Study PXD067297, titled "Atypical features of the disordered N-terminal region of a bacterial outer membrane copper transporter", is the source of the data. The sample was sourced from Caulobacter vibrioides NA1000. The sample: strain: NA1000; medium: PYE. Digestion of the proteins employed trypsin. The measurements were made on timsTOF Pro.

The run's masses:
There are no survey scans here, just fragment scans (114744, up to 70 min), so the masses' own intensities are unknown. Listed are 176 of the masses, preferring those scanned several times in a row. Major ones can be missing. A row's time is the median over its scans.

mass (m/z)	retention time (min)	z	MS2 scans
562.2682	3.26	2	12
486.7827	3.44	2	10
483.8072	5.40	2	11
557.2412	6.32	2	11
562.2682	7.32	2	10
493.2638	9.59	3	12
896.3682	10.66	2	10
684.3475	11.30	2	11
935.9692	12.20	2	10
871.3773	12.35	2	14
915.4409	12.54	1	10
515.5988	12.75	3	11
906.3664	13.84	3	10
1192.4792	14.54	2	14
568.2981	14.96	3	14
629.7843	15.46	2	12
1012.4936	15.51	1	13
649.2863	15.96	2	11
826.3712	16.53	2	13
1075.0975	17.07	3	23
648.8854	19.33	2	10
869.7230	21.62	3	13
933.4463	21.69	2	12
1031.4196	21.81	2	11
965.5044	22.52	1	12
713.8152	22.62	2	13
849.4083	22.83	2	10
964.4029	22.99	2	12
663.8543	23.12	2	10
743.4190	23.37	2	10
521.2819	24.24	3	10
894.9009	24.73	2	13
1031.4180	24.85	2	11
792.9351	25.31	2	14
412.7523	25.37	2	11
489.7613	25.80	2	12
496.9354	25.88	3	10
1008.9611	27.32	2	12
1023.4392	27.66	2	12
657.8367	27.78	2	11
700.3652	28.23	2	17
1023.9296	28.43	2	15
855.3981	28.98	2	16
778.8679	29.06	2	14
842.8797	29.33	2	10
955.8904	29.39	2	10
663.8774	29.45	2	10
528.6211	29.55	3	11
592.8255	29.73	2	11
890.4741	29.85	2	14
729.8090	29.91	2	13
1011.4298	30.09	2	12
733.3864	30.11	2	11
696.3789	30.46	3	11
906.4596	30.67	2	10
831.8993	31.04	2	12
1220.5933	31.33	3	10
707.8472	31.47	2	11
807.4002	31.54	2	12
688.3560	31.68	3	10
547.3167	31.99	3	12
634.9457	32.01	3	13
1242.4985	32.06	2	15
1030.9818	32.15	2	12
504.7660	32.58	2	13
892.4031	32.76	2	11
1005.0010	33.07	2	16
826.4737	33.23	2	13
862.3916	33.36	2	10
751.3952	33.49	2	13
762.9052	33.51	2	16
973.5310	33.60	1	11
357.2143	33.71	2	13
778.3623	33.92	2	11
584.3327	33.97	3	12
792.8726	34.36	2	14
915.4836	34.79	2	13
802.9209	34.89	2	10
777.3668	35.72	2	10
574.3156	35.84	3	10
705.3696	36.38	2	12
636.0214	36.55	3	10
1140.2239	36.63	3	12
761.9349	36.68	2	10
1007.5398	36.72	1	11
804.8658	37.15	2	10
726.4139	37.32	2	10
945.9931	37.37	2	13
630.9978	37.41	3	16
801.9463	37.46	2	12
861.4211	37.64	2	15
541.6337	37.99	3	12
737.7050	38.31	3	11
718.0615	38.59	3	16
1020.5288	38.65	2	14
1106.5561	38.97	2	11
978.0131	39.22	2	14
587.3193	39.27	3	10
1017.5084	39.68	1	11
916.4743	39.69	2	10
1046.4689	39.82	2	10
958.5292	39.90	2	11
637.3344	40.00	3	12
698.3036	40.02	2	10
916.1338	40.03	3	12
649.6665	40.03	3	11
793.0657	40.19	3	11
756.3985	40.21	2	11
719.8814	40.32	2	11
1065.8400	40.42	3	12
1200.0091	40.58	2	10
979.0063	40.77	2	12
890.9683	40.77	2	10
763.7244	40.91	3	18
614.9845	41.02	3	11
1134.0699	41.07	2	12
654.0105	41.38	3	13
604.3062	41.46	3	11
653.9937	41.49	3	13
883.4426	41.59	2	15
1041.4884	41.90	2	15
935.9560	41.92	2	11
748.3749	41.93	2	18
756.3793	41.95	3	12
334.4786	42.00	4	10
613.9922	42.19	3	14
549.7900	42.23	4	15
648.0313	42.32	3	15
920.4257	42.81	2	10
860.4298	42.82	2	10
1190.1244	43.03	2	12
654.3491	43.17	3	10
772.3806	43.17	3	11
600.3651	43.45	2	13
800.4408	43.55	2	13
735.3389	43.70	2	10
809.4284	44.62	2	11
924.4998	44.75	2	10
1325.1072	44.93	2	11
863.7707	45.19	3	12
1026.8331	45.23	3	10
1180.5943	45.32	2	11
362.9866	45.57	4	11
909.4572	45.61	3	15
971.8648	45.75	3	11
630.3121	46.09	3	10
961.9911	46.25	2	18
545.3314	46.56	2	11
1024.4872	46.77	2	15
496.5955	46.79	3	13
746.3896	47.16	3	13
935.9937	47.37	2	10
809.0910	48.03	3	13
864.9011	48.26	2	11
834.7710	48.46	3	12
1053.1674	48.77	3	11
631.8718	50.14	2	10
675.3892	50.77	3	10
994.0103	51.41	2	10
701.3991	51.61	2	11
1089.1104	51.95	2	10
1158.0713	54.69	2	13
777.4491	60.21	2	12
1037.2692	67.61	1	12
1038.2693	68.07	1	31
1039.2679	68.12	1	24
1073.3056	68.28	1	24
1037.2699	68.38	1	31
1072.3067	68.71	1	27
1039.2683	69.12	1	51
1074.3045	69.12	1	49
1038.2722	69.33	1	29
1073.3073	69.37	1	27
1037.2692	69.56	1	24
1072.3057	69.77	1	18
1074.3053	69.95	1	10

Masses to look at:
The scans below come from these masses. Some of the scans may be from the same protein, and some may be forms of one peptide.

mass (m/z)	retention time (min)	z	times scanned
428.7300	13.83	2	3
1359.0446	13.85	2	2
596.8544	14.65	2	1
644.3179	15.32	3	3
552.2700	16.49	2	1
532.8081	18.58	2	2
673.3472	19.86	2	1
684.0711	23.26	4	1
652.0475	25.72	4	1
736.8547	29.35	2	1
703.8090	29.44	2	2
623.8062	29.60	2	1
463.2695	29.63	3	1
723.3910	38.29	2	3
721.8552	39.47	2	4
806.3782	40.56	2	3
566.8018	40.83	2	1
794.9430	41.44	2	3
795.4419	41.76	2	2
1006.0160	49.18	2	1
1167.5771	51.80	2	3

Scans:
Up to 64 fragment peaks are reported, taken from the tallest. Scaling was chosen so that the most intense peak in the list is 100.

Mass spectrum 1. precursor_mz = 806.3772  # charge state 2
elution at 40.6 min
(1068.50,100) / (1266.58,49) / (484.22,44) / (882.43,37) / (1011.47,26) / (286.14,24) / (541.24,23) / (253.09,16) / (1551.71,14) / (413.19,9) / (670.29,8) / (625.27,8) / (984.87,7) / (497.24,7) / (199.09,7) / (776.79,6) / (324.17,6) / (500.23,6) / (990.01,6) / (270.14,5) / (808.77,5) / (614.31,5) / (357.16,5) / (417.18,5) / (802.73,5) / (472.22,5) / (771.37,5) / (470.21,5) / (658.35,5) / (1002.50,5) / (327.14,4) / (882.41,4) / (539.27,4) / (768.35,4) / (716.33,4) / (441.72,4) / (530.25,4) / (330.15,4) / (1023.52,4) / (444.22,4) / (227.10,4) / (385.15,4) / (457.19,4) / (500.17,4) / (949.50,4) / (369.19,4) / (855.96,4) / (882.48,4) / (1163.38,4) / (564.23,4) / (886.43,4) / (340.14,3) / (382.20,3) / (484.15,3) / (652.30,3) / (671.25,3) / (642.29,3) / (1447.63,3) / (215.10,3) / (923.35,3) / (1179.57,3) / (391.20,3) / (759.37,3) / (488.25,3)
Fragment matches: nothing assigned
Peptide: unidentified

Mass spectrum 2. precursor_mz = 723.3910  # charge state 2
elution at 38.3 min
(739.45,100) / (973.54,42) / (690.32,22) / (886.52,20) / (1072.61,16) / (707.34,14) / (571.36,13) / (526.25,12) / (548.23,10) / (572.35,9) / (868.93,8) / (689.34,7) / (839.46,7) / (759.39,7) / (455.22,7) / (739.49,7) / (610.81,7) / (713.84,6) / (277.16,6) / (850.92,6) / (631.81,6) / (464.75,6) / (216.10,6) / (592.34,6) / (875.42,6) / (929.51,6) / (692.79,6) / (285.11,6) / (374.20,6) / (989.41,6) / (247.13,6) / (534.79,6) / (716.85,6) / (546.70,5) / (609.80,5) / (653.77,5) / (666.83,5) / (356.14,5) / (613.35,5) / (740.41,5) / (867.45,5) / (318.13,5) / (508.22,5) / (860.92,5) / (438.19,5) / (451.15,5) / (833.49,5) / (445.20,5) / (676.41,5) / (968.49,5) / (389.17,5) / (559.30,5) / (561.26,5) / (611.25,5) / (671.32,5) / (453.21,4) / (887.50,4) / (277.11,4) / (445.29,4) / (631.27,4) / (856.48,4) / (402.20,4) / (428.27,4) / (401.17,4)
Fragment matches:
* 571.36 = y_5+
* 739.45 = y_7+ +PA
* 886.52 = y_8+ +F
* 973.54 = y_9+ +S
* 1072.61 = y_10+ +V
* 707.34 = b_7+
* 875.42 = b_9+ +PA
* 592.34 = y_11-NH3++
* 455.22 = b_5-H2O+
* 689.34 = b_7-H2O+
* 216.10 = internal SQ
* 402.20 = internal SSQV
Peptide: ASSQVSFPAPVLSR
Confidence in the match: 90%
Source protein: Uncharacterized protein (CCNA_02852, A0A0H3CA54)

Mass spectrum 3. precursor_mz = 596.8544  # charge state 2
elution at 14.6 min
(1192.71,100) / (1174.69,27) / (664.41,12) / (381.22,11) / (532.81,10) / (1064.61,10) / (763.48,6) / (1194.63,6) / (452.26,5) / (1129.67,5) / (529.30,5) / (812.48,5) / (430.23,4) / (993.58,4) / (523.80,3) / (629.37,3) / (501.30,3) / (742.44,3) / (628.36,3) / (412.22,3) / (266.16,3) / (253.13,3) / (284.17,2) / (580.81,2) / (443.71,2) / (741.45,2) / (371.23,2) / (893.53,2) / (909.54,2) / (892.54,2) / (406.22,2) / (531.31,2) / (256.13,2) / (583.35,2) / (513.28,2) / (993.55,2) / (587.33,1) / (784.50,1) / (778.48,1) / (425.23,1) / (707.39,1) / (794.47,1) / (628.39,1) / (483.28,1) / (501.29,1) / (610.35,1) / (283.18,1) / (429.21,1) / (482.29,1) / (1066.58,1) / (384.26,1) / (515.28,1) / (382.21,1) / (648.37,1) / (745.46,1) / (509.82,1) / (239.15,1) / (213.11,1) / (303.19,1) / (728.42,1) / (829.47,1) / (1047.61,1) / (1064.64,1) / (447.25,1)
Fragment matches:
* 284.17 = y_2+ +HK
* 381.22 = y_3+ +P
* 452.26 = y_4+ +A
* 283.18 = y_5++ +L
* 664.41 = y_6+ +V
* 763.48 = y_7+ +V
* 892.54 = y_8+ +E
* 993.58 = y_9+ +T
* 1064.61 = y_10+ +A
* 532.81 = y_10++
* 430.23 = b_4+
* 529.30 = b_5+ +V
* 628.36 = b_6+ +V
* 741.45 = b_7+ +L
* 371.23 = b_7++
* 812.48 = b_8+ +A
* 909.54 = b_9+ +P
* 523.80 = b_10++ +H
* 266.16 = y_2-H2O+
* 412.22 = b_4-H2O+
* 610.35 = b_6-H2O+
* 794.47 = b_8-H2O+
* 515.28 = b_10-NH3++
* 501.30 = a_5+
* 784.50 = a_8+
* 1192.71 = precursor+
Peptide: KATEVVLAPHK
Confidence in the match: 99%
Source protein: Homogentisate 1,2-dioxygenase (hmgA, B8H072)

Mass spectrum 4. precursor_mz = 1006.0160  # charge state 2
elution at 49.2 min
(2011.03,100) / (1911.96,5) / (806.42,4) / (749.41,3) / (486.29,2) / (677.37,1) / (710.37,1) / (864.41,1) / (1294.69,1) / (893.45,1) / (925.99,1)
Fragment matches:
* 806.42 = y_8+
* 893.45 = y_9+ +S
* 1911.96 = y_18+
* 677.37 = b_6+
* 2011.03 = precursor+
Peptide: VPFGLYAEQLSGSAFTAPR
Confidence in the match: 60%
Source protein: Homogentisate 1,2-dioxygenase (hmgA, B8H072), if the peptide is right

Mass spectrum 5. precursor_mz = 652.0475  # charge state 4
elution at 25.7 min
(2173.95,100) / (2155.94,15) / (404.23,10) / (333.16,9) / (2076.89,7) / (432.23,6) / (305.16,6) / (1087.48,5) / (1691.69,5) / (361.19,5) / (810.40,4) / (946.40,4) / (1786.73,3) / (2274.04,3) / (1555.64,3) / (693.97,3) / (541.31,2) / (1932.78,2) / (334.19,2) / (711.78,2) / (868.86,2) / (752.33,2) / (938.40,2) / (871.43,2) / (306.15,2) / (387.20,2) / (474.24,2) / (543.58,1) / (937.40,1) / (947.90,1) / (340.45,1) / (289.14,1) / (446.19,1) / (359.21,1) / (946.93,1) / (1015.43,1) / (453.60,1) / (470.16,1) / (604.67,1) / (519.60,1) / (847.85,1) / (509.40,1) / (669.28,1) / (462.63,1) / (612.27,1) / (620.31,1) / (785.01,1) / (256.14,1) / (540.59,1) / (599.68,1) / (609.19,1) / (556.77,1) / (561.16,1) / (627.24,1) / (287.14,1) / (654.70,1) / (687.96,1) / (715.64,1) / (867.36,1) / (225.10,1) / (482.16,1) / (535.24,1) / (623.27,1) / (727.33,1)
Fragment matches:
* 541.31 = y_5+
* 810.40 = y_8+ +GPD
* 474.24 = y_9++ +H
* 1691.69 = y_15+
* 946.40 = y_17++ +SL
* 2076.89 = y_20+ +GGA
* 2173.95 = y_21+ +P
* 1087.48 = y_21++
* 333.16 = b_4+
* 432.23 = b_5+ +V
* 937.40 = y_17-H2O++
* 2155.94 = y_21-H2O+
* 1932.78 = b_20-NH3+
* 305.16 = a_4+
* 404.23 = a_5+
* 361.19 = internal GGFV
Peptide: AGGFVPGGASLHNC[+57.0215]MSDHGPDVASHK
Confidence in the match: 90%
Source protein: Homogentisate 1,2-dioxygenase (hmgA, B8H072)

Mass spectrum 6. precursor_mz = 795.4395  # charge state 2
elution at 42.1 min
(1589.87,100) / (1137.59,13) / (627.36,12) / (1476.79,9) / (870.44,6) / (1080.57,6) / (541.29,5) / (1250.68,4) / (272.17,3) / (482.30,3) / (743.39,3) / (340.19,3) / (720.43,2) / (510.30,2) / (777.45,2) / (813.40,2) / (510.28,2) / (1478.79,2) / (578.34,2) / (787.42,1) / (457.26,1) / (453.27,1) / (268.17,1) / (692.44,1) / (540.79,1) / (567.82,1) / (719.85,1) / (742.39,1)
Fragment matches:
* 272.17 = y_2+ +PR
* 457.26 = y_4+ +AN
* 627.36 = y_6+ +GL
* 742.39 = y_7+ +N[+0.9840]
* 870.44 = y_9+ +GA
* 1080.57 = y_11+ +PI
* 540.79 = y_11++
* 1137.59 = y_12+ +G
* 1250.68 = y_13+ +L
* 1476.79 = y_15+ +PE
* 340.19 = b_3+ +LPE
* 453.27 = b_4+ +L
* 510.30 = b_5+ +G
* 720.43 = b_7+ +PI
* 777.45 = b_8+ +G
* 482.30 = a_5+
* 692.44 = a_7+
* 1589.87 = precursor+
* 268.17 = internal LGP
Peptide: LPELGPIGAN[+0.9840]GLANPR
Confidence in the match: 99%
Source protein: Homogentisate 1,2-dioxygenase (hmgA, B8H072)

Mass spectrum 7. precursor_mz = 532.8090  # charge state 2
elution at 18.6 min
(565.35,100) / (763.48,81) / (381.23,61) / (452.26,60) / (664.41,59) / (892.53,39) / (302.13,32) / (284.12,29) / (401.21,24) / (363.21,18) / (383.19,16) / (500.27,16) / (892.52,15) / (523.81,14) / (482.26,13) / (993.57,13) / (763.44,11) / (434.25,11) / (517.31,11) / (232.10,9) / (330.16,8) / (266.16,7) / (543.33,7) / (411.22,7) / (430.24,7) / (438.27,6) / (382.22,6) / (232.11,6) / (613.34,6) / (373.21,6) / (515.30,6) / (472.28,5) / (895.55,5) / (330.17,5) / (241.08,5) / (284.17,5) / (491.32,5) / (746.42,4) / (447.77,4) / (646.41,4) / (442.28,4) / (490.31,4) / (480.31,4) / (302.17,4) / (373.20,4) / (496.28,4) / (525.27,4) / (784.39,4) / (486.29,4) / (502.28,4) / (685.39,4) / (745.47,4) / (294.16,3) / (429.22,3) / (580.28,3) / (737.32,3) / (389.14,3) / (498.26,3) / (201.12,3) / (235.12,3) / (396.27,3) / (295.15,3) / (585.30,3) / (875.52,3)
Relative to scan 3, the neutral mass is about 128.09 Da lighter. The peaks in common include that scan's y_2+, y_3+, y_4+, y_6+, y_7+, y_8+ and y_9+. Moved by the same mass: scan 3's b_4+ to 302.13 (b_3+ here), b_5+ to 401.21 (b_4+ here), b_6+ to 500.27 (b_5+ here).
Fragment matches:
* 284.17 = y_2+ +HK
* 381.23 = y_3+ +P
* 452.26 = y_4+ +A
* 565.35 = y_5+ +L
* 664.41 = y_6+ +V
* 763.48 = y_7+ +V
* 892.53 = y_8+ +E
* 993.57 = y_9+ +T
* 302.13 = b_3+ +ATE
* 401.21 = b_4+ +V
* 500.27 = b_5+ +V
* 363.21 = y_3-H2O+
* 434.25 = y_4-H2O+
* 284.12 = b_3-H2O+
* 383.19 = b_4-H2O+
* 482.26 = b_5-H2O+
* 763.44 = b_8-H2O+
* 472.28 = a_5+
* 523.81 = precursor-H2O++
* 330.16 = internal TEV
Peptide: ATEVVLAPHK
Confidence in the match: 99%
Source protein: Homogentisate 1,2-dioxygenase (hmgA, B8H072)

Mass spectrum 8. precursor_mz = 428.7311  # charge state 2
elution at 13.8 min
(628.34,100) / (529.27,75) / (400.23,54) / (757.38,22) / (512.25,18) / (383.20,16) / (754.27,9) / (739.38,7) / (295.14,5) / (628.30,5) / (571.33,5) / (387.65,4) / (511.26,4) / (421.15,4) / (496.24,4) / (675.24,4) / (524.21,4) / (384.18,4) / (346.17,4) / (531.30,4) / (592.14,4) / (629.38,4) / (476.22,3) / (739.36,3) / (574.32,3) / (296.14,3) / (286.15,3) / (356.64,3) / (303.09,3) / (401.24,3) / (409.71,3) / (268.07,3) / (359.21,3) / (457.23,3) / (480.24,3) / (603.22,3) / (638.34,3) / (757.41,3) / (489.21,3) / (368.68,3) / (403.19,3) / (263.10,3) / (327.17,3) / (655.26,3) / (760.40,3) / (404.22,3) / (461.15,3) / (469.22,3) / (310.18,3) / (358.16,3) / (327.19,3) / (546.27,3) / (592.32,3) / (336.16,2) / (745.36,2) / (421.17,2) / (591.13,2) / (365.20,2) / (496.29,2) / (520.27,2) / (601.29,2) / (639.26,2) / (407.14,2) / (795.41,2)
Fragment matches:
* 400.23 = y_4+
* 529.27 = y_5+ +E
* 628.34 = y_6+ +V
* 757.38 = y_7+ +E
* 457.23 = b_4+
* 383.20 = y_4-NH3+
* 511.26 = y_5-H2O+
* 512.25 = y_5-NH3+
* 739.38 = y_7-H2O+
* 310.18 = b_3-H2O+
* 496.24 = b_5-H2O+
* 358.16 = internal EVE
Peptide: VEVEGPAR
Confidence in the match: 99%
Source protein: Homogentisate 1,2-dioxygenase (hmgA, B8H072)

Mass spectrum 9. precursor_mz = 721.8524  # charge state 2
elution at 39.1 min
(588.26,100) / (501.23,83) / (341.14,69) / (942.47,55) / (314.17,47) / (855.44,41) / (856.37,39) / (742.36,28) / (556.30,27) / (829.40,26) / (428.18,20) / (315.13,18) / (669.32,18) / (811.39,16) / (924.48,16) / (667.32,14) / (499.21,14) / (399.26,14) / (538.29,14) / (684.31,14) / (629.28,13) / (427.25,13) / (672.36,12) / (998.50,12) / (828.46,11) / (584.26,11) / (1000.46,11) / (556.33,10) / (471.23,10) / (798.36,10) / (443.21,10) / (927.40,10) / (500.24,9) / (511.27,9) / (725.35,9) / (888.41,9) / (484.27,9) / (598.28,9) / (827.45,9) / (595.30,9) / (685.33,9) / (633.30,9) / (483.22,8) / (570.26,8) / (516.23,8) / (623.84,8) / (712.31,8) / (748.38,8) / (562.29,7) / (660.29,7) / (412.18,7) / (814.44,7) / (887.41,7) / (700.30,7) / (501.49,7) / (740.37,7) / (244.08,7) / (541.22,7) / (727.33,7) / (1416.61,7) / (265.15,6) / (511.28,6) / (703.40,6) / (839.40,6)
Fragment matches:
* 501.23 = y_6+
* 588.26 = y_7+ +S
* 887.41 = y_10+ +EGL
* 314.17 = b_3+ +EAL
* 427.25 = b_4+ +I
* 556.30 = b_5+ +E
* 742.36 = b_7+ +EG
* 855.44 = b_8+ +L
* 942.47 = b_9+ +S
* 315.13 = y_4-H2O+
* 483.22 = y_6-H2O+
* 570.26 = y_7-H2O+
* 740.37 = y_9-H2O+
* 538.29 = b_5-H2O+
* 667.32 = b_6-H2O+
* 924.48 = b_9-H2O+
* 827.45 = a_8+
* 341.14 = internal PAGD
* 412.18 = internal PAGDA
Peptide: EALIEEGLSPAGDAA
Confidence in the match: 90%
Source protein: Glutathione S-transferase (CCNA_03068, A0A0H3CAN7)

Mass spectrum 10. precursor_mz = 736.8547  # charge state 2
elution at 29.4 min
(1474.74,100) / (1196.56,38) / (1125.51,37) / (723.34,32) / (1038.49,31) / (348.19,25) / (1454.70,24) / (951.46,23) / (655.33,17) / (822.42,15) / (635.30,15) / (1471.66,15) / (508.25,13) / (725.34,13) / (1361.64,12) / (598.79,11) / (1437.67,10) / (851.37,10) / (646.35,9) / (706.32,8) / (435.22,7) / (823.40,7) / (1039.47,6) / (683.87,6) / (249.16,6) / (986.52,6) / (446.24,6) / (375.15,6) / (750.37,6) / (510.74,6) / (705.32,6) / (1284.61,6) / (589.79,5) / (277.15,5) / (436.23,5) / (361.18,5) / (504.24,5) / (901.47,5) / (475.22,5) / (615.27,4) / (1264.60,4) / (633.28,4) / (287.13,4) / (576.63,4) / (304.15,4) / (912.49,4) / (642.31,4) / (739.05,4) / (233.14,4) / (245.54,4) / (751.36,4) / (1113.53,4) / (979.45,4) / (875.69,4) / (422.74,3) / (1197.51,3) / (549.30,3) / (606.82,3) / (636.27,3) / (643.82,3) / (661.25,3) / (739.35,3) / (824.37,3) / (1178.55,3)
Fragment matches:
* 361.18 = y_3+ +GER
* 508.25 = y_4+ +F
* 723.34 = y_6+ +SQ
* 822.42 = y_7+ +V
* 951.46 = y_8+ +E
* 1038.49 = y_9+ +S
* 1125.51 = y_10+ +S
* 1196.56 = y_11+ +A
* 598.79 = y_11++
* 655.33 = y_12++ +L
* 277.15 = b_2+ +YL
* 348.19 = b_3+ +A
* 435.22 = b_4+ +S
* 750.37 = b_7+ +SEV
* 287.13 = y_2-NH3+
* 705.32 = y_6-H2O+
* 706.32 = y_6-NH3+
* 510.74 = y_9-H2O++
* 1178.55 = y_11-H2O+
* 589.79 = y_11-H2O++
* 504.24 = b_5-H2O+
* 633.28 = b_6-H2O+
* 249.16 = a_2+
* 375.15 = internal ASSE
Peptide: YLASSEVSQFGER
Confidence in the match: 99%
Source protein: Uncharacterized protein (CCNA_02852, A0A0H3CA54)

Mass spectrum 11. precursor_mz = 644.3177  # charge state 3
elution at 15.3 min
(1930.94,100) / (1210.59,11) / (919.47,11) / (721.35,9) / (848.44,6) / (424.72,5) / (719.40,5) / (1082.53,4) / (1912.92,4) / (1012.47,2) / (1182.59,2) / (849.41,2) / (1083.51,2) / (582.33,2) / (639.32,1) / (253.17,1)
Fragment matches:
* 721.35 = y_6+
* 849.41 = y_7+ +Q
* 1012.47 = y_8+ +Y
* 1083.51 = y_9+ +A
* 582.33 = b_6+
* 719.40 = b_7+ +H
* 848.44 = b_8+ +E
* 424.72 = b_8++
* 919.47 = b_9+ +A
* 1082.53 = b_10+ +Y
* 1210.59 = b_11+ +Q
* 253.17 = b_2-NH3+
* 1930.94 = precursor+
Peptide: LRPSAGHEAYQPYAQDK
Confidence in the match: 90%
Source protein: Homogentisate 1,2-dioxygenase (hmgA, B8H072)

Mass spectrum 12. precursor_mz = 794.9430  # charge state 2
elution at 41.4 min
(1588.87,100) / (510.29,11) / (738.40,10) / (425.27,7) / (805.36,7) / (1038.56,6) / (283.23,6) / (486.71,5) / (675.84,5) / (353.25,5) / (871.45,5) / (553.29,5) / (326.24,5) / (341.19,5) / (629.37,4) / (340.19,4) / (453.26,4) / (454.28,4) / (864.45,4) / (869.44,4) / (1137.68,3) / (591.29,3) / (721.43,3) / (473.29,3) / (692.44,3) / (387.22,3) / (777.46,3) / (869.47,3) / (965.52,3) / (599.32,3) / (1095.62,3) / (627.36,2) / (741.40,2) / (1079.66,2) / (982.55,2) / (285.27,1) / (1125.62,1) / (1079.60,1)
Relative to scan 6, the neutral mass is about 0.99 Da lighter. The peaks in common include scan 6's b_3+, b_5+, b_8+ and y_6+. Shifted by that mass: scan 6's y_7+ to 741.40, y_9+ to 869.47, y_11+ to 1079.60.
Fragment matches:
* 627.36 = y_6+
* 741.40 = y_7+ +N
* 869.47 = y_9+ +GA
* 982.55 = y_10+ +I
* 1079.60 = y_11+ +P
* 738.40 = y_15++
* 340.19 = b_3+ +LPE
* 510.29 = b_5+ +LG
* 777.46 = b_8+ +PIG
* 965.52 = y_10-NH3+
Peptide: LPELGPIGANGLANPR
Confidence in the match: 99%
Source protein: Homogentisate 1,2-dioxygenase (hmgA, B8H072)

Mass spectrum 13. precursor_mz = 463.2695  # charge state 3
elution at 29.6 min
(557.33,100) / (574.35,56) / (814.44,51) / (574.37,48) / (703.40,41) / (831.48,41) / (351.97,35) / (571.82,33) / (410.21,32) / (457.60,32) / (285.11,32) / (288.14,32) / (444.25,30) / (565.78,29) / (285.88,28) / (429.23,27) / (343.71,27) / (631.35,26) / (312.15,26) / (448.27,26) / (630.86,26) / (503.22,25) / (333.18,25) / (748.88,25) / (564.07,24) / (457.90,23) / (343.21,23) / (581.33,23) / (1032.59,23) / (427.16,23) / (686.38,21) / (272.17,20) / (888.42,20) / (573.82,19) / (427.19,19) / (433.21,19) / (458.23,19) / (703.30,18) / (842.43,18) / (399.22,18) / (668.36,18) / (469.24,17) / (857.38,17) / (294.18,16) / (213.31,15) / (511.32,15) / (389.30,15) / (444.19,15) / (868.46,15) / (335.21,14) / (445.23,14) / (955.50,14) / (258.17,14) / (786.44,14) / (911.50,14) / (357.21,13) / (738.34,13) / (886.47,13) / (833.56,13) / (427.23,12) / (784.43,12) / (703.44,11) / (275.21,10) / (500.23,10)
Fragment matches: nothing assigned
Peptide: unidentified

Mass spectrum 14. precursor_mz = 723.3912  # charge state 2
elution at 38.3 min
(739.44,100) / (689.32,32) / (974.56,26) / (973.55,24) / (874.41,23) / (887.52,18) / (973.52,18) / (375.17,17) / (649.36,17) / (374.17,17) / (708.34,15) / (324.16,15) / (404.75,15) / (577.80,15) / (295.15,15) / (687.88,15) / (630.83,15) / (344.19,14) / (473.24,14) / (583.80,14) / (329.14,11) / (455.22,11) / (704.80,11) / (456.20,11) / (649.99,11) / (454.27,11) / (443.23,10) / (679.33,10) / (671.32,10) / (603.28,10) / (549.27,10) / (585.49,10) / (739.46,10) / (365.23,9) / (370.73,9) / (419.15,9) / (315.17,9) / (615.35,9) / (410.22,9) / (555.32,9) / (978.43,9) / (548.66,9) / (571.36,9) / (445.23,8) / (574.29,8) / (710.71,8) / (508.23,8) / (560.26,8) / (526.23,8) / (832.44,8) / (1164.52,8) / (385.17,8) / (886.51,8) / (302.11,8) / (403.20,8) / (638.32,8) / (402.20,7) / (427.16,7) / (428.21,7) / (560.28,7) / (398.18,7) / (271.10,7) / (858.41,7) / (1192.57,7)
The same precursor as scan 2 and at about the same time. Shared peaks include scan 2's y_5+, y_7+, y_8+ and y_9+.
Fragment matches:
* 571.36 = y_5+
* 739.44 = y_7+ +PA
* 886.51 = y_8+ +F
* 973.55 = y_9+ +S
* 687.88 = y_13++
* 374.17 = b_4+
* 473.24 = b_5+ +V
* 560.26 = b_6+ +S
* 455.22 = b_5-H2O+
* 456.20 = b_5-NH3+
* 689.32 = b_7-H2O+
* 858.41 = b_9-NH3+
* 315.17 = internal SQV
* 402.20 = internal SSQV
* 403.20 = internal SFPA
* 974.56 = y_9+ isotope
Peptide: ASSQVSFPAPVLSR
Confidence in the match: 90%
Source protein: Uncharacterized protein (CCNA_02852, A0A0H3CA54)

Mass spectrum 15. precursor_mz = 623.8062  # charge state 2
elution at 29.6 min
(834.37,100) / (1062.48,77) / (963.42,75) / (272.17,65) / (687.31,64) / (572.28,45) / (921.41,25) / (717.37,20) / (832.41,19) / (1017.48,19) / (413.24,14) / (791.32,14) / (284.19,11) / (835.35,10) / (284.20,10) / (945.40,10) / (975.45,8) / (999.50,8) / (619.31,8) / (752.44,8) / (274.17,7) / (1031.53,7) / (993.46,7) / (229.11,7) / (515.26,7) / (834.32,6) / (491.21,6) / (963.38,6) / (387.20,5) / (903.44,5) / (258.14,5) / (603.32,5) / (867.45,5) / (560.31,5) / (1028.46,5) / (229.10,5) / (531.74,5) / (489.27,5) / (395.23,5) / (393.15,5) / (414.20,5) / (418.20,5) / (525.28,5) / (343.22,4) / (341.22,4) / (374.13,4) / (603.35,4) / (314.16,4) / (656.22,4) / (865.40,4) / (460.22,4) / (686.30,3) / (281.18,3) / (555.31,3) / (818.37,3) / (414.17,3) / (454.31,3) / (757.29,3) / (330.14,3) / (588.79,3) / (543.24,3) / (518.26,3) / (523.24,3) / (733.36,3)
Fragment matches:
* 387.20 = y_3+ +PDR
* 834.37 = y_8+
* 413.24 = b_4+
* 395.23 = b_4-H2O+
Peptide: IDALGGADFPDR
Confidence in the match: 55%
Source protein: AbrB family transcriptional regulator (B7Z12_09840, A0A258D761), if the peptide is right

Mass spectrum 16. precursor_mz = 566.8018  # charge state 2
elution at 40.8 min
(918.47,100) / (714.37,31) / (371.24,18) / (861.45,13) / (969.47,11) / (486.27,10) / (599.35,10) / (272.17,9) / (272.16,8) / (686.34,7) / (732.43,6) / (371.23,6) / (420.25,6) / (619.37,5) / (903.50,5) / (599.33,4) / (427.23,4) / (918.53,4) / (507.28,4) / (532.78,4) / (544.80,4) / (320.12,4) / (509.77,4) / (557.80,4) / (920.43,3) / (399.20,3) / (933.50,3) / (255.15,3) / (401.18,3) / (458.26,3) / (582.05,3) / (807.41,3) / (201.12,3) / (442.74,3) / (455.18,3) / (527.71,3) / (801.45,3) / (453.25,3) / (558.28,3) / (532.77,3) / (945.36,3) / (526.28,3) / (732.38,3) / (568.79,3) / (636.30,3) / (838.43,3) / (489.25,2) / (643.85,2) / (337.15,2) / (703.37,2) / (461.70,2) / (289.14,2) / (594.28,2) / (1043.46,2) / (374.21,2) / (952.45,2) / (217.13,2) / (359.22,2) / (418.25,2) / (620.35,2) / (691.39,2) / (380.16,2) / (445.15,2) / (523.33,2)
Fragment matches:
* 371.24 = y_3+ +PVR
* 486.27 = y_4+ +D
* 599.35 = y_5+ +I
* 714.37 = y_6+ +D
* 861.45 = y_7+ +F
* 918.47 = y_8+ +G
* 272.16 = b_3+ +TIG
* 507.28 = y_9-H2O++
* 557.80 = precursor-H2O++
* 320.12 = internal GFD
Peptide: TIGFDIDPVR
Confidence in the match: 99%
Source protein: 3-isopropylmalate dehydratase small subunit (leuD, B8GY65)

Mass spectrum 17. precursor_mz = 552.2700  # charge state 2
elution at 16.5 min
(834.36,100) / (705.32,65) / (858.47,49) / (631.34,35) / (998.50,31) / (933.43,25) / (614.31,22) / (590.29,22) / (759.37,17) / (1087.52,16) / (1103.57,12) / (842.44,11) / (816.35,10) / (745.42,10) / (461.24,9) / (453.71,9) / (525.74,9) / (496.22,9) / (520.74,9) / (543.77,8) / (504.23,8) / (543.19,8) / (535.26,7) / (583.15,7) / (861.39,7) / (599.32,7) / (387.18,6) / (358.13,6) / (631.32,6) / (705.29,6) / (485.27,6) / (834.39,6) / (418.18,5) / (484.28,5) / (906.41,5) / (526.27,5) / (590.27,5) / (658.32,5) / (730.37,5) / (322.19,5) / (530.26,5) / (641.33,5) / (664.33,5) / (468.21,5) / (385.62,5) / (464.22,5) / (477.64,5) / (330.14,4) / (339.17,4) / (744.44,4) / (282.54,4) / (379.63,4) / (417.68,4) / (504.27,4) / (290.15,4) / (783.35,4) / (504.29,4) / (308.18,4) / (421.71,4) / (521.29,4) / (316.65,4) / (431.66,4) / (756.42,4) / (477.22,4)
Fragment matches:
* 461.24 = y_4+
* 590.29 = y_5+ +E
* 705.32 = y_6+ +D
* 834.36 = y_7+ +E
* 417.68 = y_7++
* 933.43 = y_8+ +V
* 816.35 = y_7-H2O+
Peptide: GLVEDETANR
Confidence in the match: 99%
Source protein: Uncharacterized protein (CCNA_02852, A0A0H3CA54)

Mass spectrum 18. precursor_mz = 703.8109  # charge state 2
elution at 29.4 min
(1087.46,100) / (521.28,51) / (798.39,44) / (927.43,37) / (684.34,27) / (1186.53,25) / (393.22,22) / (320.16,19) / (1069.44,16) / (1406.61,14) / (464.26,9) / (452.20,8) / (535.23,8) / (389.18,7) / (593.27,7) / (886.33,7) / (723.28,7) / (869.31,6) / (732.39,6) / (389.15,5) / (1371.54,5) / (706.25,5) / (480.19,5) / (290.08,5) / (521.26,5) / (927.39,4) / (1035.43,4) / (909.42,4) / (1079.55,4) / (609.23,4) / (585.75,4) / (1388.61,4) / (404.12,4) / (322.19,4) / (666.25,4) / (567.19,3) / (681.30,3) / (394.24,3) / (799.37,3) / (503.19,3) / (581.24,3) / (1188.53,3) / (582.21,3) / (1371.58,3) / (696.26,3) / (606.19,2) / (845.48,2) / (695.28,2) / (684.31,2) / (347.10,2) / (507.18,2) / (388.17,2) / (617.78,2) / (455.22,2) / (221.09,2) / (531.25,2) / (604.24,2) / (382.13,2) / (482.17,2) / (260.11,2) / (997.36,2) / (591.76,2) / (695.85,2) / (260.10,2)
Fragment matches:
* 322.19 = y_2+ +FR
* 393.22 = y_3+ +A
* 464.26 = y_4+ +A
* 521.28 = y_5+ +G
* 684.34 = y_6+ +Y
* 798.39 = y_7+ +N
* 927.43 = y_8+ +E
* 1087.46 = y_9+ +C[+57.0215]
* 1186.53 = y_10+ +V
* 320.16 = b_3+ +GYV
* 480.19 = b_4+ +C[+57.0215]
* 609.23 = b_5+ +E
* 723.28 = b_6+ +N
* 886.33 = b_7+ +Y
* 909.42 = y_8-H2O+
* 455.22 = y_8-H2O++
* 1069.44 = y_9-H2O+
* 535.23 = y_9-H2O++
* 706.25 = b_6-NH3+
* 869.31 = b_7-NH3+
* 997.36 = b_9-NH3+
* 452.20 = a_4+
* 695.28 = a_6+
* 1406.61 = precursor+
* 260.11 = internal VC[+57.0215]
* 290.08 = internal C[+57.0215]E
* 389.15 = internal VC[+57.0215]E
* 404.12 = internal C[+57.0215]EN
* 503.19 = internal VC[+57.0215]EN
* 567.19 = internal C[+57.0215]ENY
Peptide: GYVC[+57.0215]ENYGAAFR
Confidence in the match: 99%
Source protein: Homogentisate 1,2-dioxygenase (hmgA, B8H072)

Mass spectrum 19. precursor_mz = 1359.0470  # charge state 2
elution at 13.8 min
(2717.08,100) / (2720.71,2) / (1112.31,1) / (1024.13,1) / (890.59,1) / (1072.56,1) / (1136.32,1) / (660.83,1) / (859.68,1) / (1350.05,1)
Fragment matches: nothing assigned
Peptide: unassigned

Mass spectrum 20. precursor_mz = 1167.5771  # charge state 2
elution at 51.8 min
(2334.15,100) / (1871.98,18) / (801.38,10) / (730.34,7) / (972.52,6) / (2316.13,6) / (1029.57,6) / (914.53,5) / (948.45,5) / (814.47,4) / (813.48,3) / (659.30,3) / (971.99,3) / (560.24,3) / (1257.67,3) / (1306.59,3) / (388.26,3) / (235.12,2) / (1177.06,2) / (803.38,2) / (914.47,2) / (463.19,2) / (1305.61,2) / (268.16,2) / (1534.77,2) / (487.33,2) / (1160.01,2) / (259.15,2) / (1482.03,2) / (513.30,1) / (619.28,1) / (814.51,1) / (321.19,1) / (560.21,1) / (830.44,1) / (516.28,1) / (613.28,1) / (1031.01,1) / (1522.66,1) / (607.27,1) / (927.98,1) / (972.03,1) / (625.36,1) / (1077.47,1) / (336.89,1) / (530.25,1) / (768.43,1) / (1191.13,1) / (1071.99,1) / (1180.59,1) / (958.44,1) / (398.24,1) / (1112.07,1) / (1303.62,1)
Fragment matches:
* 388.26 = y_3+ +IQK
* 487.33 = y_4+ +V
* 813.48 = y_7+ +PTQ
* 914.53 = y_8+ +T
* 1029.57 = y_9+ +D
* 1257.67 = y_11+ +DI
* 1871.98 = y_17+
* 971.99 = y_18++ +A
* 560.24 = b_5+
* 659.30 = b_6+ +V
* 730.34 = b_7+ +A
* 801.38 = b_8+ +A
* 948.45 = b_9+ +F
* 1077.47 = b_10+ +E
* 1305.61 = b_12+ +DI
* 927.98 = y_17-NH3++
* 2334.15 = precursor+
* 268.16 = internal APV
Peptide: DFEAPVAAFEDIDTPTQVIQK
Confidence in the match: 99%
Source protein: Homogentisate 1,2-dioxygenase (hmgA, B8H072)

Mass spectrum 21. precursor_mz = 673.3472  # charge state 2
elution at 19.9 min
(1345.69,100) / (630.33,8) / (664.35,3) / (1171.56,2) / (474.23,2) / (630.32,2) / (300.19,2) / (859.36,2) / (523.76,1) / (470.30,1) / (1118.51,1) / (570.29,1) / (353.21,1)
Fragment matches:
* 474.23 = y_4+
* 630.33 = y_5+ +R
* 523.76 = y_9++
* 300.19 = b_3+ +VIS
* 470.30 = b_5+ +AV
* 1171.56 = b_11+
* 859.36 = y_7-NH3+
* 353.21 = b_4-H2O+
* 664.35 = precursor-H2O++
* 1345.69 = precursor+
Peptide: VISAVMDRPSDR
Confidence in the match: 90%
Source protein: Uncharacterized protein (CCNA_02852, A0A0H3CA54)

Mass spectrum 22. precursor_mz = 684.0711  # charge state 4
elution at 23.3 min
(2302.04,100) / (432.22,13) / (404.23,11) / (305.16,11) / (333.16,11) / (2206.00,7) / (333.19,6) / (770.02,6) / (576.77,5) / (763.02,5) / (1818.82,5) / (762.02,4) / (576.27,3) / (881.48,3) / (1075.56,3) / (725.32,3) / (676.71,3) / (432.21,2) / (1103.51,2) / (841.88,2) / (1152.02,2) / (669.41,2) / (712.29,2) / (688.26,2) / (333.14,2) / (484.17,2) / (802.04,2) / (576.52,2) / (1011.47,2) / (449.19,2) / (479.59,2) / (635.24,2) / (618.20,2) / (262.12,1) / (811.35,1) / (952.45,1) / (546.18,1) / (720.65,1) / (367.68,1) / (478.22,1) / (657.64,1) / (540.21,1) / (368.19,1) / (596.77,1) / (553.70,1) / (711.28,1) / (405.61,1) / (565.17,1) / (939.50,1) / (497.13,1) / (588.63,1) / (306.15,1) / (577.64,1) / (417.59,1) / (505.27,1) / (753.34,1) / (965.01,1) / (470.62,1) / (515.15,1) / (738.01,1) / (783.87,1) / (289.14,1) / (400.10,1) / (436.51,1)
Relative to scan 5, the neutral mass is about 128.09 Da heavier. Shared peaks include that scan's b_4+ and b_5+. Moved by the same mass: scan 5's y_5+ to 669.41 (y_6+ here), y_21+ to 2302.04 (y_22+ here).
Fragment matches:
* 669.41 = y_6+
* 881.48 = y_8+ +PD
* 1075.56 = y_10+ +HG
* 841.88 = y_15++
* 2302.04 = y_22+
* 333.16 = b_4+
* 432.22 = b_5+ +V
* 305.16 = a_4+
* 404.23 = a_5+
* 262.12 = internal GGF
Peptide: AGGFVPGGASLHNC[+57.0215]MSDHGPDVASHKK
Confidence in the match: 60%
Source protein: Homogentisate 1,2-dioxygenase (hmgA, B8H072), if the peptide is right

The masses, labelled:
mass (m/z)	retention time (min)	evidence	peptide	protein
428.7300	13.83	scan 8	VEVEGPAR	hmgA
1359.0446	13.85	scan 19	unknown	-
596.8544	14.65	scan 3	KATEVVLAPHK	hmgA
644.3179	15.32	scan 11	LRPSAGHEAYQPYAQDK	hmgA
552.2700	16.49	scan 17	GLVEDETANR	Uncharacterized protein (A0A0H3CA54)
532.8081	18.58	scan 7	ATEVVLAPHK	hmgA
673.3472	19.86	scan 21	VISAVMDRPSDR	Uncharacterized protein (A0A0H3CA54)
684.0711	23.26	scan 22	AGGFVPGGASLHNC[+57.0215]MSDHGPDVASHKK (uncertain)	hmgA, if the peptide is right
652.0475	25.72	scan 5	AGGFVPGGASLHNC[+57.0215]MSDHGPDVASHK	hmgA
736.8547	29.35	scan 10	YLASSEVSQFGER	Uncharacterized protein (A0A0H3CA54)
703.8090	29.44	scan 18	GYVC[+57.0215]ENYGAAFR	hmgA
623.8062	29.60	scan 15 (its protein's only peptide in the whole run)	IDALGGADFPDR (uncertain)	AbrB family transcriptional regulator (A0A258D761), if the peptide is right (rests on one peptide)
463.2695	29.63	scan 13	unknown	-
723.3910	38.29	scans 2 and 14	ASSQVSFPAPVLSR	Uncharacterized protein (A0A0H3CA54)
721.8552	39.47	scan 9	EALIEEGLSPAGDAA	Glutathione S-transferase (A0A0H3CAN7)
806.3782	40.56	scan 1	unknown	-
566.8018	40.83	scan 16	TIGFDIDPVR	leuD
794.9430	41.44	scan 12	LPELGPIGANGLANPR	hmgA
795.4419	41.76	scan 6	LPELGPIGAN[+0.9840]GLANPR	hmgA
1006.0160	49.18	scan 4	VPFGLYAEQLSGSAFTAPR (uncertain)	hmgA, if the peptide is right
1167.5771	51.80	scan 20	DFEAPVAAFEDIDTPTQVIQK	hmgA

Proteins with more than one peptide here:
- Scans 2, 10, 14, 17 and 21: 4 peptides of Uncharacterized protein (CCNA_02852, A0A0H3CA54). These scans cover residues 58-67, 85-98 and 229-253 of its 456 residues.
- Scans 3, 5, 6, 7, 8, 11, 12, 18 and 20: 8 peptides of Homogentisate 1,2-dioxygenase (hmgA, B8H072). These scans cover residues 61-77, 183-239 and 345-381 of its 425 residues. Scans 4 and 22 may belong here too.